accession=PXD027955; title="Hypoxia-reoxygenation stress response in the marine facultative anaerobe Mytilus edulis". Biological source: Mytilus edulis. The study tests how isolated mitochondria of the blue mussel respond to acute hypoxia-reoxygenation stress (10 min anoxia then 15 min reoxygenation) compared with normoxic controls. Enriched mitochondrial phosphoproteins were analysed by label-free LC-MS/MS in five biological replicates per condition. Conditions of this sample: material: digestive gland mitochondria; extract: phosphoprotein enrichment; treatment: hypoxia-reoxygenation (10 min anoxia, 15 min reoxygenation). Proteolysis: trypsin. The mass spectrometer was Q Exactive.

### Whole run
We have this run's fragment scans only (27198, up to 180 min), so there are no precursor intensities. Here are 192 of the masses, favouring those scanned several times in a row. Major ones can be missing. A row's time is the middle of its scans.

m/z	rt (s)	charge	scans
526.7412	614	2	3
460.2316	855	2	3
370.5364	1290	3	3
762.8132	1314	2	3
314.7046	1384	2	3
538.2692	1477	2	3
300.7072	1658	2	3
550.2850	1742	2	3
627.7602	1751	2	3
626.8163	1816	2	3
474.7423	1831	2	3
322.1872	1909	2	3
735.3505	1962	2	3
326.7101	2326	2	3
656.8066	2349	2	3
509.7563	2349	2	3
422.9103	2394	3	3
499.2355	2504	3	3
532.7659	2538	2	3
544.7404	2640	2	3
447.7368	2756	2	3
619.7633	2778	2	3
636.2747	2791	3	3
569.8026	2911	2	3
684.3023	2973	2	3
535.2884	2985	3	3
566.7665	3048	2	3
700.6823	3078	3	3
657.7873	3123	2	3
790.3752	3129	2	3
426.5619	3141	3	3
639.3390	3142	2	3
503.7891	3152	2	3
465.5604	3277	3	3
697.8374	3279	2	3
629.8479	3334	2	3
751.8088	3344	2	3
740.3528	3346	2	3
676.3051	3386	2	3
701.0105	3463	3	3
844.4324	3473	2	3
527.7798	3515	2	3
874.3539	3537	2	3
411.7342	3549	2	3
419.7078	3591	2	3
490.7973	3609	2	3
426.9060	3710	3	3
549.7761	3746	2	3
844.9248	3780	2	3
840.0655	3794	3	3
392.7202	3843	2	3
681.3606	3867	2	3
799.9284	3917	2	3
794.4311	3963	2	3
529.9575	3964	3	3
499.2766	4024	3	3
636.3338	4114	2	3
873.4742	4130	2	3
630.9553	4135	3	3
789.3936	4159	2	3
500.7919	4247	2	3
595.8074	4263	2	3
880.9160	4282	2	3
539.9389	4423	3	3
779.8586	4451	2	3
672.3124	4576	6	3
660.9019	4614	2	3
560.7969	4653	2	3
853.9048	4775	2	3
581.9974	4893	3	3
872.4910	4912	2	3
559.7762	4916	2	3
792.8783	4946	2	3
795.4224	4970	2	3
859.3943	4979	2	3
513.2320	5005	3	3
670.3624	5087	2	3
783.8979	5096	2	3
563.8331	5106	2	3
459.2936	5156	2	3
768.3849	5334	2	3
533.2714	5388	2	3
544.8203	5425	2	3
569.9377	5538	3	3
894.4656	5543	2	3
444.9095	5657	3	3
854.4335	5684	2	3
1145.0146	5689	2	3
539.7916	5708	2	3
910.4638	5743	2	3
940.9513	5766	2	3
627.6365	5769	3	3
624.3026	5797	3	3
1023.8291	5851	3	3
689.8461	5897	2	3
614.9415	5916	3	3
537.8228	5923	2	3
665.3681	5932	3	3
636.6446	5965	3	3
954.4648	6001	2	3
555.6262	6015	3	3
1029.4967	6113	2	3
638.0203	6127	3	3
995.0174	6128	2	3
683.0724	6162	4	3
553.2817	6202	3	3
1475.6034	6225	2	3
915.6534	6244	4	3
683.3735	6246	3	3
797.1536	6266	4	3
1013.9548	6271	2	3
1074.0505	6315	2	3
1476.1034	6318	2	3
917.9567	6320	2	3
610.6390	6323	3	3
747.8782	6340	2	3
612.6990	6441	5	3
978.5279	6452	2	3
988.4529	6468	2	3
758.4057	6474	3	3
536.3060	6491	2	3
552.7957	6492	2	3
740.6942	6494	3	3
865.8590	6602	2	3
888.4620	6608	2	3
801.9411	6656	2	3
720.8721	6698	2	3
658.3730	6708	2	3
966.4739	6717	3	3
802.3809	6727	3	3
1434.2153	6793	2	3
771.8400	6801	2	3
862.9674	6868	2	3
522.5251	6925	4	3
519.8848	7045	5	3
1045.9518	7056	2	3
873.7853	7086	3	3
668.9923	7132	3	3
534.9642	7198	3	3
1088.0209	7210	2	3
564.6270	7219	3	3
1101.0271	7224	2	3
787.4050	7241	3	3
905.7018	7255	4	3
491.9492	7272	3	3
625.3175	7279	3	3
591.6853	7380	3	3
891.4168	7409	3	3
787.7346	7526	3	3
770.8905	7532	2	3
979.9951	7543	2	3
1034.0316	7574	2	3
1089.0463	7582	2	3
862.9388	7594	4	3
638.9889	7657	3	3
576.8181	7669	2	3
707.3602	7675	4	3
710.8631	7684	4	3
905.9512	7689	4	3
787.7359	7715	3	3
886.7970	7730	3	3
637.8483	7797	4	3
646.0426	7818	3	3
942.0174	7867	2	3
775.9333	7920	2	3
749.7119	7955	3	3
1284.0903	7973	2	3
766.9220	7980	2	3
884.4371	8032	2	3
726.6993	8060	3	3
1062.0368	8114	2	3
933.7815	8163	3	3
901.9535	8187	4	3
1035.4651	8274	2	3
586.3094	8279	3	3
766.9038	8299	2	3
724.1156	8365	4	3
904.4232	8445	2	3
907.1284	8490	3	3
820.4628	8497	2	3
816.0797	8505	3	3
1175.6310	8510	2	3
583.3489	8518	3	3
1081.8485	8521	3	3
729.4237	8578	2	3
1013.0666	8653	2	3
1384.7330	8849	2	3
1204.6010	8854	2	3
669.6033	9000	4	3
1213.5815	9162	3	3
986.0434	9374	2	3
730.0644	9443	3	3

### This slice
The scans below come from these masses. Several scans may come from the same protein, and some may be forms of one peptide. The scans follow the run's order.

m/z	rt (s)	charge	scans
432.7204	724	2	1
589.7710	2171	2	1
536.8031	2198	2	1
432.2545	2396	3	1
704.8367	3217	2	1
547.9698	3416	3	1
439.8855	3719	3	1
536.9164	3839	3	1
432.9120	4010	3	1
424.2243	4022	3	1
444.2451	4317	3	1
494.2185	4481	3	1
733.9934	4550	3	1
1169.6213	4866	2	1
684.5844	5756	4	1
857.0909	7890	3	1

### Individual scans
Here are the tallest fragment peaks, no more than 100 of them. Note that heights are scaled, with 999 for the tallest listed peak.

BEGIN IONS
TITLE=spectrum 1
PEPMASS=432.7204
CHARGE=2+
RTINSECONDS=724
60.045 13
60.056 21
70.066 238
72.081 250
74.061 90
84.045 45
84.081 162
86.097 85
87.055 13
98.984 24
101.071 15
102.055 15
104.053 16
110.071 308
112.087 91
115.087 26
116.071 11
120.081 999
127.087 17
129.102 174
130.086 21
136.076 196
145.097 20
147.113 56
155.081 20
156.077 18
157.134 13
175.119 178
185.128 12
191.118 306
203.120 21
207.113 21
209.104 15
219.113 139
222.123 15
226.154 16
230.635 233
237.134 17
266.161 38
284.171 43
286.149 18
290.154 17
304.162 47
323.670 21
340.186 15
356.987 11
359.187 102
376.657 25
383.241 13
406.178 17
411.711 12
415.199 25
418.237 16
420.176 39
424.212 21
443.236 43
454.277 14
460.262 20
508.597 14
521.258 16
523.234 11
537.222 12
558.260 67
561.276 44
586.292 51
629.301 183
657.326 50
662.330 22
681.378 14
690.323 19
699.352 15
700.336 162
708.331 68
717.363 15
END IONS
Rank 1: FAADRER (firm, 99%)
From: SEPT7 (MEDL_45425, A0A8S3TVI5)
Interpreted peaks: 84.045 -> immonium E-H2O, 102.055 -> immonium E, 112.087 -> immonium R-NH3, 120.081 -> immonium F, 175.119 -> y1, 191.118 -> a2, 219.113 -> b2, 286.149 -> y2-H2O, 290.154 -> b3, 304.162 -> y2, 323.670 -> y5^2, 359.187 -> y6^2, 424.212 -> precursor-NH3^2, 443.236 -> y3-NH3, 460.262 -> y3, 558.260 -> y4-NH3, 561.276 -> b5, 629.301 -> y5-NH3, 662.330 -> a6, 690.323 -> b6, 699.352 -> y6-H2O, 700.336 -> y6-NH3, 717.363 -> y6

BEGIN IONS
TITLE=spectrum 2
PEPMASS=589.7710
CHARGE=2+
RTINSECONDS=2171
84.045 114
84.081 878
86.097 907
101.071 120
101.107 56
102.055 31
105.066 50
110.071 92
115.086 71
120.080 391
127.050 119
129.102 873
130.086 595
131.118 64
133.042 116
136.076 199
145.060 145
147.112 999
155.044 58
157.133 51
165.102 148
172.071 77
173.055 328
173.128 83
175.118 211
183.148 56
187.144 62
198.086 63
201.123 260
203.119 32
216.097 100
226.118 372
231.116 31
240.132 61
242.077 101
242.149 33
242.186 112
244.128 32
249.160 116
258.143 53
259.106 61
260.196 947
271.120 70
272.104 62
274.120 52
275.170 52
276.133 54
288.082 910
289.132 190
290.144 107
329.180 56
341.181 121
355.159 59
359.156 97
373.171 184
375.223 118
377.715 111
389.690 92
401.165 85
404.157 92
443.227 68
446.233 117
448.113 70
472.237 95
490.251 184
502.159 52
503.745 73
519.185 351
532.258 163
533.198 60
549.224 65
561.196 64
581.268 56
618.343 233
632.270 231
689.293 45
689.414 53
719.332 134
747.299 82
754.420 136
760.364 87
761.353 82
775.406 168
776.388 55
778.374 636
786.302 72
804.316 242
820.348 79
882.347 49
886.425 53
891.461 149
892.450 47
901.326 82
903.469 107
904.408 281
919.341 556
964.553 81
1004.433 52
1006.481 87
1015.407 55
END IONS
Rank 1: KYSM[Oxidation]YDDLK (firm, 98%)
From: Suppressor of cytokine signaling 7 (MEDL_21286, A0A8S3RJ51)
Interpreted peaks: 84.081 -> immonium K-NH3, 86.097 -> immonium L/I, 101.107 -> a1, 129.102 -> y1-H2O, 130.086 -> y1-NH3, 136.076 -> immonium Y, 147.112 -> y1, 242.186 -> y2-H2O, 260.196 -> y2, 375.223 -> y3, 472.237 -> y4-H2O, 490.251 -> y4, 561.196 -> int(YSM[Oxidation]Y), 689.293 -> b5, 804.316 -> b6, 919.341 -> b7, 1015.407 -> b8-NH3

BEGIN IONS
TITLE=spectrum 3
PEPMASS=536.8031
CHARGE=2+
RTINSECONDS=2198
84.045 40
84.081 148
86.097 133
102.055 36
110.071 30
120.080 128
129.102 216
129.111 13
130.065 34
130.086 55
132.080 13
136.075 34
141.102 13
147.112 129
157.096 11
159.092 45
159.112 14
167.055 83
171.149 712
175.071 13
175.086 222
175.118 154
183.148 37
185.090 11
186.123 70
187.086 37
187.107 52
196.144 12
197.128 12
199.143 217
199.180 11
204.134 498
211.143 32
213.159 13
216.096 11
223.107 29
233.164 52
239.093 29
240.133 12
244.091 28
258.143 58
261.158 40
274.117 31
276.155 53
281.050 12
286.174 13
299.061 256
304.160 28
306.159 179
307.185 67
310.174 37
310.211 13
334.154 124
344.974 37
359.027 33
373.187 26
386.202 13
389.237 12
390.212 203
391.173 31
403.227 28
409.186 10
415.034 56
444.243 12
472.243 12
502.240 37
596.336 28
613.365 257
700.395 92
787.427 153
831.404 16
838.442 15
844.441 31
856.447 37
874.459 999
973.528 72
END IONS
Rank 1: VVSSSPIVER (firm, 99%)
From: SEPT7 (MEDL_45425, A0A8S3TVI5)
Interpreted peaks: 84.045 -> immonium E-H2O, 86.097 -> immonium L/I, 102.055 -> immonium E, 129.111 -> immonium R, 157.096 -> int(SP-CO), 159.112 -> int(VS-CO), 171.149 -> a2, 175.071 -> int(SS), 175.118 -> y1, 183.148 -> int(PI-CO), 185.090 -> int(SP), 187.107 -> int(VS), 199.143 -> b2, 211.143 -> int(PI), 213.159 -> int(IV), 286.174 -> b3, 304.160 -> y2, 307.185 -> y5^2, 310.211 -> int(PIV), 386.202 -> y3-NH3, 403.227 -> y3, 596.336 -> y5-NH3, 613.365 -> y5, 700.395 -> y6, 787.427 -> y7, 856.447 -> y8-H2O, 874.459 -> y8, 973.528 -> y9

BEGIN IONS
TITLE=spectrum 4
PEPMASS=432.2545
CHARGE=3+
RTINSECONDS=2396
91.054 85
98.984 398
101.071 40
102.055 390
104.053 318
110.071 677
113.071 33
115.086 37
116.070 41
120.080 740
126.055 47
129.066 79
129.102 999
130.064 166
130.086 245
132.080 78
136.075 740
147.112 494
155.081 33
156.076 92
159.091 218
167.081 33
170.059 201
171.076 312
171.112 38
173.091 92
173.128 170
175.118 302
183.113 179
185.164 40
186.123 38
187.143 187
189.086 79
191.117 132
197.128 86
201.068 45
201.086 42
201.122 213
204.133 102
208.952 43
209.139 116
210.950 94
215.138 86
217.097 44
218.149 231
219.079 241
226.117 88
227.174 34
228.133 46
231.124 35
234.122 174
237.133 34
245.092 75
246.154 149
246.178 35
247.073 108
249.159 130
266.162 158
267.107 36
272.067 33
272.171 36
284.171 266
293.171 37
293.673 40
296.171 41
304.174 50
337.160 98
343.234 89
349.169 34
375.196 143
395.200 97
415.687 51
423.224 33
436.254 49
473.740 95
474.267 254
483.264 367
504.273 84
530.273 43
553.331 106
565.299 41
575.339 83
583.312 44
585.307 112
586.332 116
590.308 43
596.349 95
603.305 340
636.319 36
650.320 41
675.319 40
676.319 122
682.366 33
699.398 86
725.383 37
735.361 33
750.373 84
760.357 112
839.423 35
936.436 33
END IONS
Rank 1: KTILNEIAQHK (firm, 99%)
From: SEPT7 (MEDL_45425, A0A8S3TVI5)
Interpreted peaks: 101.071 -> immonium Q, 102.055 -> immonium E, 110.071 -> immonium H, 129.102 -> y1-H2O, 130.086 -> y1-NH3, 147.112 -> y1, 266.162 -> y2-H2O, 284.171 -> y2, 343.234 -> b3, 395.200 -> y3-NH3, 483.264 -> y4, 553.331 -> b5-NH3, 596.349 -> y5, 682.366 -> b6-NH3, 699.398 -> b6, 725.383 -> y6, 839.423 -> y7

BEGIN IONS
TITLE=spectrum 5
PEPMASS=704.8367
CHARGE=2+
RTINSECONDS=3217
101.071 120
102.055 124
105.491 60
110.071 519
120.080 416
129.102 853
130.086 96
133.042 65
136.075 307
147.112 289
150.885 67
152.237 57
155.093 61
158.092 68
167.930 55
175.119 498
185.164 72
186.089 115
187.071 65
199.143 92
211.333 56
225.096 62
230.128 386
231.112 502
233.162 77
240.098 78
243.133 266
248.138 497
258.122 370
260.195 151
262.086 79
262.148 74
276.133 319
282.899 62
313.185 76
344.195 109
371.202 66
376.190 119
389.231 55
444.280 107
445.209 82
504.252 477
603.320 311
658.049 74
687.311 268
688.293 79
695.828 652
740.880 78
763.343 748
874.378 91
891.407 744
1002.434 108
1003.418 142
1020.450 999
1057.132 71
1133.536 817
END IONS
Rank 1: QFIEQC[Carbamidomethyl]VQNSR (firm, 99%)
From: Suppressor of cytokine signaling 7 (MEDL_21286, A0A8S3RJ51)
Interpreted peaks: 101.071 -> a1, 102.055 -> immonium E, 120.080 -> immonium F, 133.042 -> immonium C(cam), 158.092 -> y1-NH3, 175.119 -> y1, 243.133 -> int(IE), 248.138 -> a2, 258.122 -> b2-H2O, 262.148 -> y2, 276.133 -> b2, 371.202 -> b3-H2O, 376.190 -> y3, 504.252 -> y4, 603.320 -> y5, 695.828 -> precursor-H2O^2, 763.343 -> y6, 874.378 -> y7-NH3, 891.407 -> y7, 1002.434 -> y8-H2O, 1003.418 -> y8-NH3, 1020.450 -> y8, 1133.536 -> y9

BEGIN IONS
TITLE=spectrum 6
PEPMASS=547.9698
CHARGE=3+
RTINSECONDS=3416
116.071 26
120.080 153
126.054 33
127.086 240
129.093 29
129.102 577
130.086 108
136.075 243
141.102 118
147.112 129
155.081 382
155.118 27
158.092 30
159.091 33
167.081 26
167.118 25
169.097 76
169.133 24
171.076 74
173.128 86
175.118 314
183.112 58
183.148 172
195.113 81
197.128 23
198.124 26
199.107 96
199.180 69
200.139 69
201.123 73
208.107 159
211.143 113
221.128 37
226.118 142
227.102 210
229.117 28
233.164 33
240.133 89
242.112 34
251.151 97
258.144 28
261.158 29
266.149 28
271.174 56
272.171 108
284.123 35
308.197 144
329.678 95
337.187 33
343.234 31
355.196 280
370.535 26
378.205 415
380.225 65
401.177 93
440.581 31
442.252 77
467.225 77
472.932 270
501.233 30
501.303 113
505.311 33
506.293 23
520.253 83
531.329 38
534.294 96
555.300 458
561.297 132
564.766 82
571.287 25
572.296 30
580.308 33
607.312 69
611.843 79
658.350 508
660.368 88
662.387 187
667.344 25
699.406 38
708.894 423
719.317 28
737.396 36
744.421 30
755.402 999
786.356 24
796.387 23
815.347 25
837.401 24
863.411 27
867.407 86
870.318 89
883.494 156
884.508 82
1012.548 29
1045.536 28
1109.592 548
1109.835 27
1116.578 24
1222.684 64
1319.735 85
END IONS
Rank 1: GPAPPLPEKPPSVAER (firm, 99%)
From: SEPT7 (MEDL_45425, A0A8S3TVI5)
Interpreted peaks: 127.086 -> a2, 141.102 -> int(PA-CO), 155.081 -> b2, 158.092 -> y1-NH3, 167.118 -> int(PP-CO), 169.097 -> int(PA), 175.118 -> y1, 183.148 -> int(PL-CO), 195.113 -> int(PP), 198.124 -> a3, 199.107 -> int(PE-CO), 208.107 -> b3-H2O, 211.143 -> int(PL), 226.118 -> b3, 227.102 -> int(PE), 240.133 -> int(EK-H2O), 258.144 -> int(EK), 266.149 -> int(PAP), 308.197 -> int(PPL), 329.678 -> y6^2, 337.187 -> int(PEK-H2O), 355.196 -> int(PEK), 378.205 -> y7^2, 442.252 -> y8^2, 472.932 -> y13^3, 534.294 -> int(PPLPE), 555.300 -> y10^2, 561.297 -> y5, 611.843 -> y11^2, 658.350 -> y6, 660.368 -> y12^2, 662.387 -> int(PPLPEK), 708.894 -> y13^2, 737.396 -> y7-H2O, 755.402 -> y7, 883.494 -> y8, 1012.548 -> y9, 1109.592 -> y10, 1222.684 -> y11, 1319.735 -> y12

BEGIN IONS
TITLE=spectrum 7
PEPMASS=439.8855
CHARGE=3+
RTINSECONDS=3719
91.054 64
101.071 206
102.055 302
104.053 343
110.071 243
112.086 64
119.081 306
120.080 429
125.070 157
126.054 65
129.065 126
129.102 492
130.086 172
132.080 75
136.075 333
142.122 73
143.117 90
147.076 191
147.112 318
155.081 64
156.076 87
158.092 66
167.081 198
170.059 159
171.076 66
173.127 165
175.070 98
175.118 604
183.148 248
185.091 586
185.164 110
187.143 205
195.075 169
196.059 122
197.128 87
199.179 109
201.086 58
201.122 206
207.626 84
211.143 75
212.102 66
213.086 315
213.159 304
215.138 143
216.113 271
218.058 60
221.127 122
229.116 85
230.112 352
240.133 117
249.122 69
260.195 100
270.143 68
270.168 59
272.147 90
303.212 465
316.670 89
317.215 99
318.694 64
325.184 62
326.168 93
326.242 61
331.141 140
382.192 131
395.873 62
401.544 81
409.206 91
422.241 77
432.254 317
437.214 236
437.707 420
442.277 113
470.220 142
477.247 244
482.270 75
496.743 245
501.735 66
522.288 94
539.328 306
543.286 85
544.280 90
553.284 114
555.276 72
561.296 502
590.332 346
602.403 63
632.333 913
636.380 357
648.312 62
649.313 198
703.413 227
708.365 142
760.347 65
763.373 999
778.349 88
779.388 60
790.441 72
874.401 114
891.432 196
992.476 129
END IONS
Rank 1: DPLTQMAEEKR (firm, 99%)
From: SEPT7 (MEDL_45425, A0A8S3TVI5)
Interpreted peaks: 101.071 -> immonium Q, 102.055 -> immonium E, 104.053 -> immonium M, 112.086 -> immonium R-NH3, 158.092 -> y1-NH3, 175.118 -> y1, 183.148 -> int(PL-CO), 185.091 -> a2, 187.143 -> int(LT-CO), 195.075 -> b2-H2O, 197.128 -> int(LT-H2O), 201.086 -> int(AE), 207.626 -> y3-H2O^2, 211.143 -> int(PL), 212.102 -> int(TQ-H2O), 213.086 -> b2, 215.138 -> int(LT), 230.112 -> int(TQ), 272.147 -> y4-H2O^2, 303.212 -> y2, 316.670 -> y5^2, 326.168 -> b3, 331.141 -> int(QMA), 382.192 -> y6^2, 401.544 -> y10^3, 409.206 -> b4-H2O, 432.254 -> y3, 437.214 -> y7-H2O^2, 437.707 -> y7-NH3^2, 496.743 -> y8^2, 543.286 -> y4-H2O, 553.284 -> y9^2, 555.276 -> b5, 561.296 -> y4, 632.333 -> y5, 763.373 -> y6, 874.401 -> y7-NH3, 891.432 -> y7, 992.476 -> y8

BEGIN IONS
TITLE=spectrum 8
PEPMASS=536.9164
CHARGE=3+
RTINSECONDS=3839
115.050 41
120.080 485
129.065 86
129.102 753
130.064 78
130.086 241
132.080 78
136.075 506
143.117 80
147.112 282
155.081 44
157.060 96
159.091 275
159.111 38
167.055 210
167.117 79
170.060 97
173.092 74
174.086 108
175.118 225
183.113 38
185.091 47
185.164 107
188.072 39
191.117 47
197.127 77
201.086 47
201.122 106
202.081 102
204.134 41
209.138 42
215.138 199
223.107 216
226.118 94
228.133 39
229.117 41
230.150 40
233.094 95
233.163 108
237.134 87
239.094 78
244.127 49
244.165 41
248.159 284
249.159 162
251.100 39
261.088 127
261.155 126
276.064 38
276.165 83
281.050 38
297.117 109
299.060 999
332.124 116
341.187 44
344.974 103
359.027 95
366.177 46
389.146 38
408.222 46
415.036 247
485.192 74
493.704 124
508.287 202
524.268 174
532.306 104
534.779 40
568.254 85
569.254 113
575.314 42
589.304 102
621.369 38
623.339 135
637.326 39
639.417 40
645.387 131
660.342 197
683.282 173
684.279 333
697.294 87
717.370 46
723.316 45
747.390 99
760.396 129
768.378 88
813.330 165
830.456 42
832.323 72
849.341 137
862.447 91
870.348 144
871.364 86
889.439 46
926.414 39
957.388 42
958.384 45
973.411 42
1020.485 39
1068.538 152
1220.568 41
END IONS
Rank 1: KMEAEMEHVFETK (firm, 99%)
From: SEPT7 (MEDL_45425, A0A8S3TVI5)
Interpreted peaks: 120.080 -> immonium F, 129.102 -> y1-H2O, 130.086 -> y1-NH3, 147.112 -> y1, 230.150 -> y2-H2O, 248.159 -> y2, 485.192 -> b8-NH3^2, 493.704 -> b8^2, 524.268 -> y4, 623.339 -> y5, 760.396 -> y6, 832.323 -> b7-NH3, 849.341 -> b7, 889.439 -> y7, 1020.485 -> y8, 1220.568 -> y10

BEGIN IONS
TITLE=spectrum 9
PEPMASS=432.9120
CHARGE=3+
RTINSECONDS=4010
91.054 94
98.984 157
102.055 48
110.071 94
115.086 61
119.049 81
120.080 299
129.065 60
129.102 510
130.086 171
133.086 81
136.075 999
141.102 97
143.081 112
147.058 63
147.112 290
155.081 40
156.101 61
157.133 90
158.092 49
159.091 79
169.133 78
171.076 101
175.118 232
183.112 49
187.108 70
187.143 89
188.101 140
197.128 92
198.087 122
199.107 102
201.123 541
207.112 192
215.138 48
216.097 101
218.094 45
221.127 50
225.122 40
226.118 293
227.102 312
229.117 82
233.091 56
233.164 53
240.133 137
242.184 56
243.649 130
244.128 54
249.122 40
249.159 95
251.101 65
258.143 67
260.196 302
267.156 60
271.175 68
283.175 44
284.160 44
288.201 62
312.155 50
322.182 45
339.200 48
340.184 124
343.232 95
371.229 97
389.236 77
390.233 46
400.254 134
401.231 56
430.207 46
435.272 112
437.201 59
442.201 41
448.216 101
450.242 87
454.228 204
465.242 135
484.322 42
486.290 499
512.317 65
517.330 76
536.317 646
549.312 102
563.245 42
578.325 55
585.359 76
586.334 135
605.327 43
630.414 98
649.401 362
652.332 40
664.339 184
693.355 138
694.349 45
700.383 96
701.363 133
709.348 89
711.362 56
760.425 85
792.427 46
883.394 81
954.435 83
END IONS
Rank 1: EKPQIDVPELK with an M+1 precursor (firm, 99%)
From: Uncharacterized protein (MEDL_36037, A0A8S3SQ16)
Interpreted peaks: 102.055 -> a1, 129.102 -> y1-H2O, 130.086 -> y1-NH3, 147.112 -> y1, 240.133 -> b2-H2O, 242.184 -> y2-H2O, 243.649 -> y4^2, 258.143 -> b2, 260.196 -> y2, 371.229 -> y3-H2O, 389.236 -> y3, 465.242 -> b4-H2O, 486.290 -> y4, 578.325 -> b5-H2O, 585.359 -> y5, 693.355 -> b6-H2O, 700.383 -> y6, 711.362 -> b6, 792.427 -> b7-H2O

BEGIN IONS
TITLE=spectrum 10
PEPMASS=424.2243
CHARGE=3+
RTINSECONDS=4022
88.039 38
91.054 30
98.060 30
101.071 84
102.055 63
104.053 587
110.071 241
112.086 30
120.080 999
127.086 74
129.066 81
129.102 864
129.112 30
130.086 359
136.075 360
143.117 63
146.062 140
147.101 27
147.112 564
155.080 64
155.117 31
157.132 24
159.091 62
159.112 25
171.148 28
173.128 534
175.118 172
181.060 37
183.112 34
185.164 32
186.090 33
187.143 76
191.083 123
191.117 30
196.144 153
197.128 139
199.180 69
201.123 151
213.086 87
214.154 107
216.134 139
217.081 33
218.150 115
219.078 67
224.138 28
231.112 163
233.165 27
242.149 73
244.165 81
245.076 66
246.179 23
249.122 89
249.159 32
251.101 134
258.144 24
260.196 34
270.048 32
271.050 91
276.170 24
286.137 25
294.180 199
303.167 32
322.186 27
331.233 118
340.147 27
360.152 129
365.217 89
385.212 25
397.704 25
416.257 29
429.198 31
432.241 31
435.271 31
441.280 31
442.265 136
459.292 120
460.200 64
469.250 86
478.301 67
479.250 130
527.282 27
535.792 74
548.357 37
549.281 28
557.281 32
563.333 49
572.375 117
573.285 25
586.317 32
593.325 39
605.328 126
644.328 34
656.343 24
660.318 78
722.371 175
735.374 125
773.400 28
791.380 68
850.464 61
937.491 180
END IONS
Rank 1: unknown

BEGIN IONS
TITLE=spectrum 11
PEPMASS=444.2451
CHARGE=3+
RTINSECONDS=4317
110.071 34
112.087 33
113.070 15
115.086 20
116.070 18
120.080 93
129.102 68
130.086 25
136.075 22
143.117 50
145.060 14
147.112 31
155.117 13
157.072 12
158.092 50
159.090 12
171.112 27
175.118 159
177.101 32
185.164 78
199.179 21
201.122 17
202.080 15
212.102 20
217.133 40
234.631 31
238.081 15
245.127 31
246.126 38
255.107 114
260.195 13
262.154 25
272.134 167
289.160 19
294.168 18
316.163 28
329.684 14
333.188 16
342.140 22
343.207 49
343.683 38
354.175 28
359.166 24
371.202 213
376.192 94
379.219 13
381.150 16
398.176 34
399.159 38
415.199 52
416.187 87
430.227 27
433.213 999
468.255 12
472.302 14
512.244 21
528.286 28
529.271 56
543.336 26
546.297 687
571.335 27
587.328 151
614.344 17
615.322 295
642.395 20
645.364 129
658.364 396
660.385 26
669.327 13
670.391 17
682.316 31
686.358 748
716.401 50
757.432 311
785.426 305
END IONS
Rank 1: DRVPFAVIGSNR (firm, 99%)
From: SEPT7 (MEDL_45425, A0A8S3TVI5)
Interpreted peaks: 112.087 -> immonium R-NH3, 120.080 -> immonium F, 143.117 -> int(AV-CO), 145.060 -> int(GS), 158.092 -> y1-NH3, 171.112 -> int(AV), 175.118 -> y1, 177.101 -> b3-H2O^2, 202.080 -> int(SN), 217.133 -> int(PF-CO), 234.631 -> b4^2, 245.127 -> int(PF), 255.107 -> b2-NH3, 272.134 -> b2, 289.160 -> y2, 316.163 -> int(PFA), 343.207 -> a3, 343.683 -> b6^2, 354.175 -> b3-NH3, 359.166 -> y3-NH3, 371.202 -> b3, 376.192 -> y3, 415.199 -> y4-H2O, 416.187 -> y4-NH3, 433.213 -> y4, 468.255 -> b4, 528.286 -> y5-H2O, 529.271 -> y5-NH3, 546.297 -> y5, 587.328 -> a5, 615.322 -> b5, 645.364 -> y6, 658.364 -> a6, 669.327 -> b6-NH3, 686.358 -> b6, 716.401 -> y7, 757.432 -> a7, 785.426 -> b7

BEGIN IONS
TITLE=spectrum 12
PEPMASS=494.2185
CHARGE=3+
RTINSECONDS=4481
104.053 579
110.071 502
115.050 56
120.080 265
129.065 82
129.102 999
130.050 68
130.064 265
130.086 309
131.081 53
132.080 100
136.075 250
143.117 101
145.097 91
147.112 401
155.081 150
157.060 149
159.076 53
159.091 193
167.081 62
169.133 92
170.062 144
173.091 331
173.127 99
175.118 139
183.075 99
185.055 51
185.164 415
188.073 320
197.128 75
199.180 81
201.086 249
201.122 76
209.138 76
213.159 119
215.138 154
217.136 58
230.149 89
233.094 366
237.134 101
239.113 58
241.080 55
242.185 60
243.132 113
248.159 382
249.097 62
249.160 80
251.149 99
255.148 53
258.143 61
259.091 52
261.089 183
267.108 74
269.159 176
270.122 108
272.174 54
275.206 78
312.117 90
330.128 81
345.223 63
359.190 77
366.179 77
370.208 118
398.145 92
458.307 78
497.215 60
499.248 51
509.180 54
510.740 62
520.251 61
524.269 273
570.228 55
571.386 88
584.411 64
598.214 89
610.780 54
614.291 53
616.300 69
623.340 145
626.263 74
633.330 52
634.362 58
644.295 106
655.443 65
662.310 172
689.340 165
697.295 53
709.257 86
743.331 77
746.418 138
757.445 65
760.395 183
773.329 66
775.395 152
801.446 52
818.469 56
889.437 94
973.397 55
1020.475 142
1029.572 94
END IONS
Against scan 8, the neutral mass is about 128.09 Da lighter. Shared peaks include scan 8's y1, y2, y4, y5, y6, y7 and y8.
Rank 1: MEAEMEHVFETK (firm, 99%)
From: SEPT7 (MEDL_45425, A0A8S3TVI5)
Interpreted peaks: 104.053 -> immonium M, 110.071 -> immonium H, 120.080 -> immonium F, 129.102 -> y1-H2O, 130.086 -> y1-NH3, 147.112 -> y1, 230.149 -> y2-H2O, 233.094 -> a2, 248.159 -> y2, 261.089 -> b2, 312.117 -> int(EAE-H2O), 330.128 -> int(EAE), 359.190 -> y3-H2O, 398.145 -> int(MEH), 497.215 -> int(MEHV), 510.740 -> y8^2, 524.269 -> y4, 610.780 -> y10^2, 623.340 -> y5, 760.395 -> y6, 889.437 -> y7, 1020.475 -> y8

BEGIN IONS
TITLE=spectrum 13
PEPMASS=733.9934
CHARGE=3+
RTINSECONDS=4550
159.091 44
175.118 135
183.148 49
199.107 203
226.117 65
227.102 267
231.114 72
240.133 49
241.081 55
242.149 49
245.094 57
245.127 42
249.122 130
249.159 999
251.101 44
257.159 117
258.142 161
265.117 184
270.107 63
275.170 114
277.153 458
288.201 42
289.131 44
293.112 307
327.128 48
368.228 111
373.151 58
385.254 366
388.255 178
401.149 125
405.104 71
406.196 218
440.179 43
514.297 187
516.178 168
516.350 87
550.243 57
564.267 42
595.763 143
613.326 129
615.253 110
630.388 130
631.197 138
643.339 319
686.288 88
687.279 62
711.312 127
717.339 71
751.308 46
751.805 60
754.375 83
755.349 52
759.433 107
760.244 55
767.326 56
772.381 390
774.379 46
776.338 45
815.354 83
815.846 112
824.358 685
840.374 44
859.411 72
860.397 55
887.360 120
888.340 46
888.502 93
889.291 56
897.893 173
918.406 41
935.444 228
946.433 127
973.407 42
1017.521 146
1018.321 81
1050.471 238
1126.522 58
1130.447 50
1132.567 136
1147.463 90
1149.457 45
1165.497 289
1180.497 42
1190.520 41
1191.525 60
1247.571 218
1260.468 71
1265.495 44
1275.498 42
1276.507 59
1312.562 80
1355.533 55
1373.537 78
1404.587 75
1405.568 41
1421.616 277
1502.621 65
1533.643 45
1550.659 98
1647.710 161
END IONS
Rank 1: IYEFPEC[Propionamide]DDEEENKLQK (good, 90%)
From: SEPT7 (MEDL_45425, A0A8S3TVI5)
Interpreted peaks: 249.159 -> a2, 257.159 -> y2-H2O, 258.142 -> y2-NH3, 275.170 -> y2, 277.153 -> b2, 388.255 -> y3, 401.149 -> int(PEC[Propionamide]), 405.104 -> int(C[Propionamide]DD), 406.196 -> b3, 440.179 -> int(YEF), 516.178 -> int(PEC[Propionamide]D), 516.350 -> y4, 630.388 -> y5, 631.197 -> int(PEC[Propionamide]DD), 711.312 -> y11^2, 759.433 -> y6, 760.244 -> int(PEC[Propionamide]DDE), 767.326 -> y12-NH3^2, 815.354 -> y13-H2O^2, 815.846 -> y13-NH3^2, 824.358 -> y13^2, 897.893 -> y14^2, 1017.521 -> y8, 1247.571 -> y10, 1404.587 -> y11-NH3, 1421.616 -> y11, 1533.643 -> y12-NH3, 1550.659 -> y12, 1647.710 -> y13

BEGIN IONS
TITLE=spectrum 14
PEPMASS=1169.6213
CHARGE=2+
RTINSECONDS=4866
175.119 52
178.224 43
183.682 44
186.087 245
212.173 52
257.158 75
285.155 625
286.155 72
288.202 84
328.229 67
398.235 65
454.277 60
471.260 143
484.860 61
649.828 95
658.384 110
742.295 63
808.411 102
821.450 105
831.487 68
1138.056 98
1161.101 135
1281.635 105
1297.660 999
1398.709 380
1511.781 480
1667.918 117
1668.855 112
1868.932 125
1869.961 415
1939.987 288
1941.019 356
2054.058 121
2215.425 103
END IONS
Rank 1: unassigned

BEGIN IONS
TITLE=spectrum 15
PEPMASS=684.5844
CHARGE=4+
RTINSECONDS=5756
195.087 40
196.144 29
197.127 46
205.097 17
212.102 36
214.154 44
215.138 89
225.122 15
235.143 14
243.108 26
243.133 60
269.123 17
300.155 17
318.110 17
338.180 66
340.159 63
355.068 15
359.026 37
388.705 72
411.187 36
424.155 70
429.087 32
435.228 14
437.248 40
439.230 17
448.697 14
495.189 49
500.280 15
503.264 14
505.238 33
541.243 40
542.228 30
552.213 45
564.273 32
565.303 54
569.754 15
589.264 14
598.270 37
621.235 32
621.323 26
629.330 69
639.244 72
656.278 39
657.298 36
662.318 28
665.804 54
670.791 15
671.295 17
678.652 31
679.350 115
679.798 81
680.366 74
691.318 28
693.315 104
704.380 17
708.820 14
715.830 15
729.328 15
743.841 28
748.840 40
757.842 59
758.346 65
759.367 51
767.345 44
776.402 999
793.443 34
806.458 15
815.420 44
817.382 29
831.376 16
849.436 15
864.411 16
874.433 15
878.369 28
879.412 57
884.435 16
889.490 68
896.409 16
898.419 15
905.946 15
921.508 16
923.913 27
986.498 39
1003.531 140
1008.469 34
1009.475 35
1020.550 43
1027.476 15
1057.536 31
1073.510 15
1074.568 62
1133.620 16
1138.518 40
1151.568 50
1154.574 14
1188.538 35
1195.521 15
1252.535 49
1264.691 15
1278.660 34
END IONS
Rank 1: HGGGDAGSKELEGYVGFANLPNQVYR (firm, 99%)
From: SEPT7 (MEDL_45425, A0A8S3TVI5)
Interpreted peaks: 195.087 -> b2, 205.097 -> int(GF), 212.102 -> int(PN), 215.138 -> int(EL-CO), 225.122 -> int(EL-H2O), 243.108 -> int(NQ), 243.133 -> int(EL), 300.155 -> int(LEG), 338.180 -> y2, 340.159 -> int(PNQ), 388.705 -> y6^2, 424.155 -> b5, 437.248 -> y3, 439.230 -> int(NLPN), 448.697 -> b10^2, 495.189 -> b6, 505.238 -> b11^2, 552.213 -> b7, 565.303 -> y4, 569.754 -> b12^2, 589.264 -> b13-H2O^2, 598.270 -> b13^2, 621.235 -> b8-H2O, 639.244 -> b8, 662.318 -> y5-NH3, 670.791 -> b14-H2O^2, 671.295 -> b14-NH3^2, 679.350 -> y5, 679.798 -> b14^2, 729.328 -> b15^2, 748.840 -> b16-H2O^2, 757.842 -> b16^2, 758.346 -> b16^2 13C, 759.367 -> y6-NH3, 767.345 -> b9, 776.402 -> y6, 831.376 -> b17^2, 878.369 -> b10-H2O, 889.490 -> y7, 923.913 -> b19^2, 986.498 -> y8-NH3, 1003.531 -> y8, 1009.475 -> b11, 1057.536 -> y9-NH3, 1074.568 -> y9, 1138.518 -> b12, 1195.521 -> b13, 1278.660 -> y11

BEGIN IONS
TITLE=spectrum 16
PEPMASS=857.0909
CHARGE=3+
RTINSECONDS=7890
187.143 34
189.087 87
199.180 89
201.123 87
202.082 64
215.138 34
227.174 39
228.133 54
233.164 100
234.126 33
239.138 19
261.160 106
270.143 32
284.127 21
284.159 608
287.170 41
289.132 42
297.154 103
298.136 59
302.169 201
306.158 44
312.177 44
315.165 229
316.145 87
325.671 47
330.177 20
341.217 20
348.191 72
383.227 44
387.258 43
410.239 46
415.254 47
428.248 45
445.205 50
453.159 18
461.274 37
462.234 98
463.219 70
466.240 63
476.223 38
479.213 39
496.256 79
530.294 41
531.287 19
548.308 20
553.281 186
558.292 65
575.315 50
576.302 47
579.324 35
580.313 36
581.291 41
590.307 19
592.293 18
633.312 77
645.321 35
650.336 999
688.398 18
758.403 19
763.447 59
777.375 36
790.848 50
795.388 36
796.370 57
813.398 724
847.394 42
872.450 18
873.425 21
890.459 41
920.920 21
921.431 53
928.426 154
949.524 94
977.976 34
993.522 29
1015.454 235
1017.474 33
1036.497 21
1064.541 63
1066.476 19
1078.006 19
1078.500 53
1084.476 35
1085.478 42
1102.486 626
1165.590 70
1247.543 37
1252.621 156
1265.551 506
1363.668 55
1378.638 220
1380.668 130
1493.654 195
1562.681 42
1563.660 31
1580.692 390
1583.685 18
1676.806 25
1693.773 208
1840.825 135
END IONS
Rank 1: STLINSLFLSDLYSSDYPGPSHR (firm, 99%)
From: SEPT7 (MEDL_45425, A0A8S3TVI5)
Interpreted peaks: 187.143 -> int(TL-CO), 189.087 -> b2, 199.180 -> int(LI-CO), 201.123 -> int(SL), 202.082 -> int(NS), 215.138 -> int(TL), 227.174 -> int(LI), 228.133 -> int(IN), 233.164 -> int(LF-CO), 261.160 -> int(LF), 284.159 -> b3-H2O, 297.154 -> int(INS-H2O), 302.169 -> b3, 312.177 -> y2, 315.165 -> int(INS), 325.671 -> y6^2, 330.177 -> int(SLF-H2O), 341.217 -> int(LIN), 348.191 -> int(SLF), 387.258 -> a4, 415.254 -> b4, 428.248 -> int(LINS), 453.159 -> int(YSSD), 461.274 -> int(SLFL), 462.234 -> int(NSLF), 463.219 -> int(FLSD), 476.223 -> int(PGPSH), 479.213 -> int(SDLY), 496.256 -> y4, 553.281 -> y5, 633.312 -> y6-NH3, 650.336 -> y6, 790.848 -> y14^2, 795.388 -> y7-H2O, 796.370 -> y7-NH3, 813.398 -> y7, 847.394 -> y15^2, 920.920 -> y16^2, 928.426 -> y8, 1015.454 -> y9, 1078.006 -> y19^2, 1084.476 -> y10-H2O, 1085.478 -> y10-H2O 13C, 1102.486 -> y10, 1247.543 -> y11-H2O, 1265.551 -> y11, 1378.638 -> y12, 1493.654 -> y13, 1562.681 -> y14-H2O, 1563.660 -> y14-NH3, 1580.692 -> y14, 1693.773 -> y15, 1840.825 -> y16

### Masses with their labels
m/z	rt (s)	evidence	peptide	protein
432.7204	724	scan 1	FAADRER	SEPT7 (A0A8S3TVI5)
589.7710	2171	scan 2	KYSM[Oxidation]YDDLK	Suppressor of cytokine signaling 7 (A0A8S3RJ51)
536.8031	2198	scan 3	VVSSSPIVER	SEPT7 (A0A8S3TVI5)
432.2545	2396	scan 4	KTILNEIAQHK	SEPT7 (A0A8S3TVI5)
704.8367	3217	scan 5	QFIEQC[Carbamidomethyl]VQNSR	Suppressor of cytokine signaling 7 (A0A8S3RJ51)
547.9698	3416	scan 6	GPAPPLPEKPPSVAER	SEPT7 (A0A8S3TVI5)
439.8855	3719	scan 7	DPLTQMAEEKR	SEPT7 (A0A8S3TVI5)
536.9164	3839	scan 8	KMEAEMEHVFETK	SEPT7 (A0A8S3TVI5)
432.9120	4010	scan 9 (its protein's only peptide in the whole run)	EKPQIDVPELK with an M+1 precursor	Uncharacterized protein (A0A8S3SQ16) (rests on one peptide)
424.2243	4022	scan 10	no label	-
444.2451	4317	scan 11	DRVPFAVIGSNR	SEPT7 (A0A8S3TVI5)
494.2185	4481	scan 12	MEAEMEHVFETK	SEPT7 (A0A8S3TVI5)
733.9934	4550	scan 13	IYEFPEC[Propionamide]DDEEENKLQK	SEPT7 (A0A8S3TVI5)
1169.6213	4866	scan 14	no label	-
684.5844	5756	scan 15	HGGGDAGSKELEGYVGFANLPNQVYR	SEPT7 (A0A8S3TVI5)
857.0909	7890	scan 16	STLINSLFLSDLYSSDYPGPSHR	SEPT7 (A0A8S3TVI5)

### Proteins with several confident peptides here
- Scans 1, 3, 4, 6, 7, 8, 11, 12, 13, 15 and 16: 11 peptides of SEPT7 (MEDL_45425, A0A8S3TVI5). These scans cover residues 15-30, 48-57, 176-182, 208-233, 255-277, 400-410, 413-429, 433-444, 523-533 and 541-553 of its 625 residues.
- Scans 2 and 5: 2 peptides of Suppressor of cytokine signaling 7 (MEDL_21286, A0A8S3RJ51). These scans cover residues 266-274 and 884-894 of its 971 residues.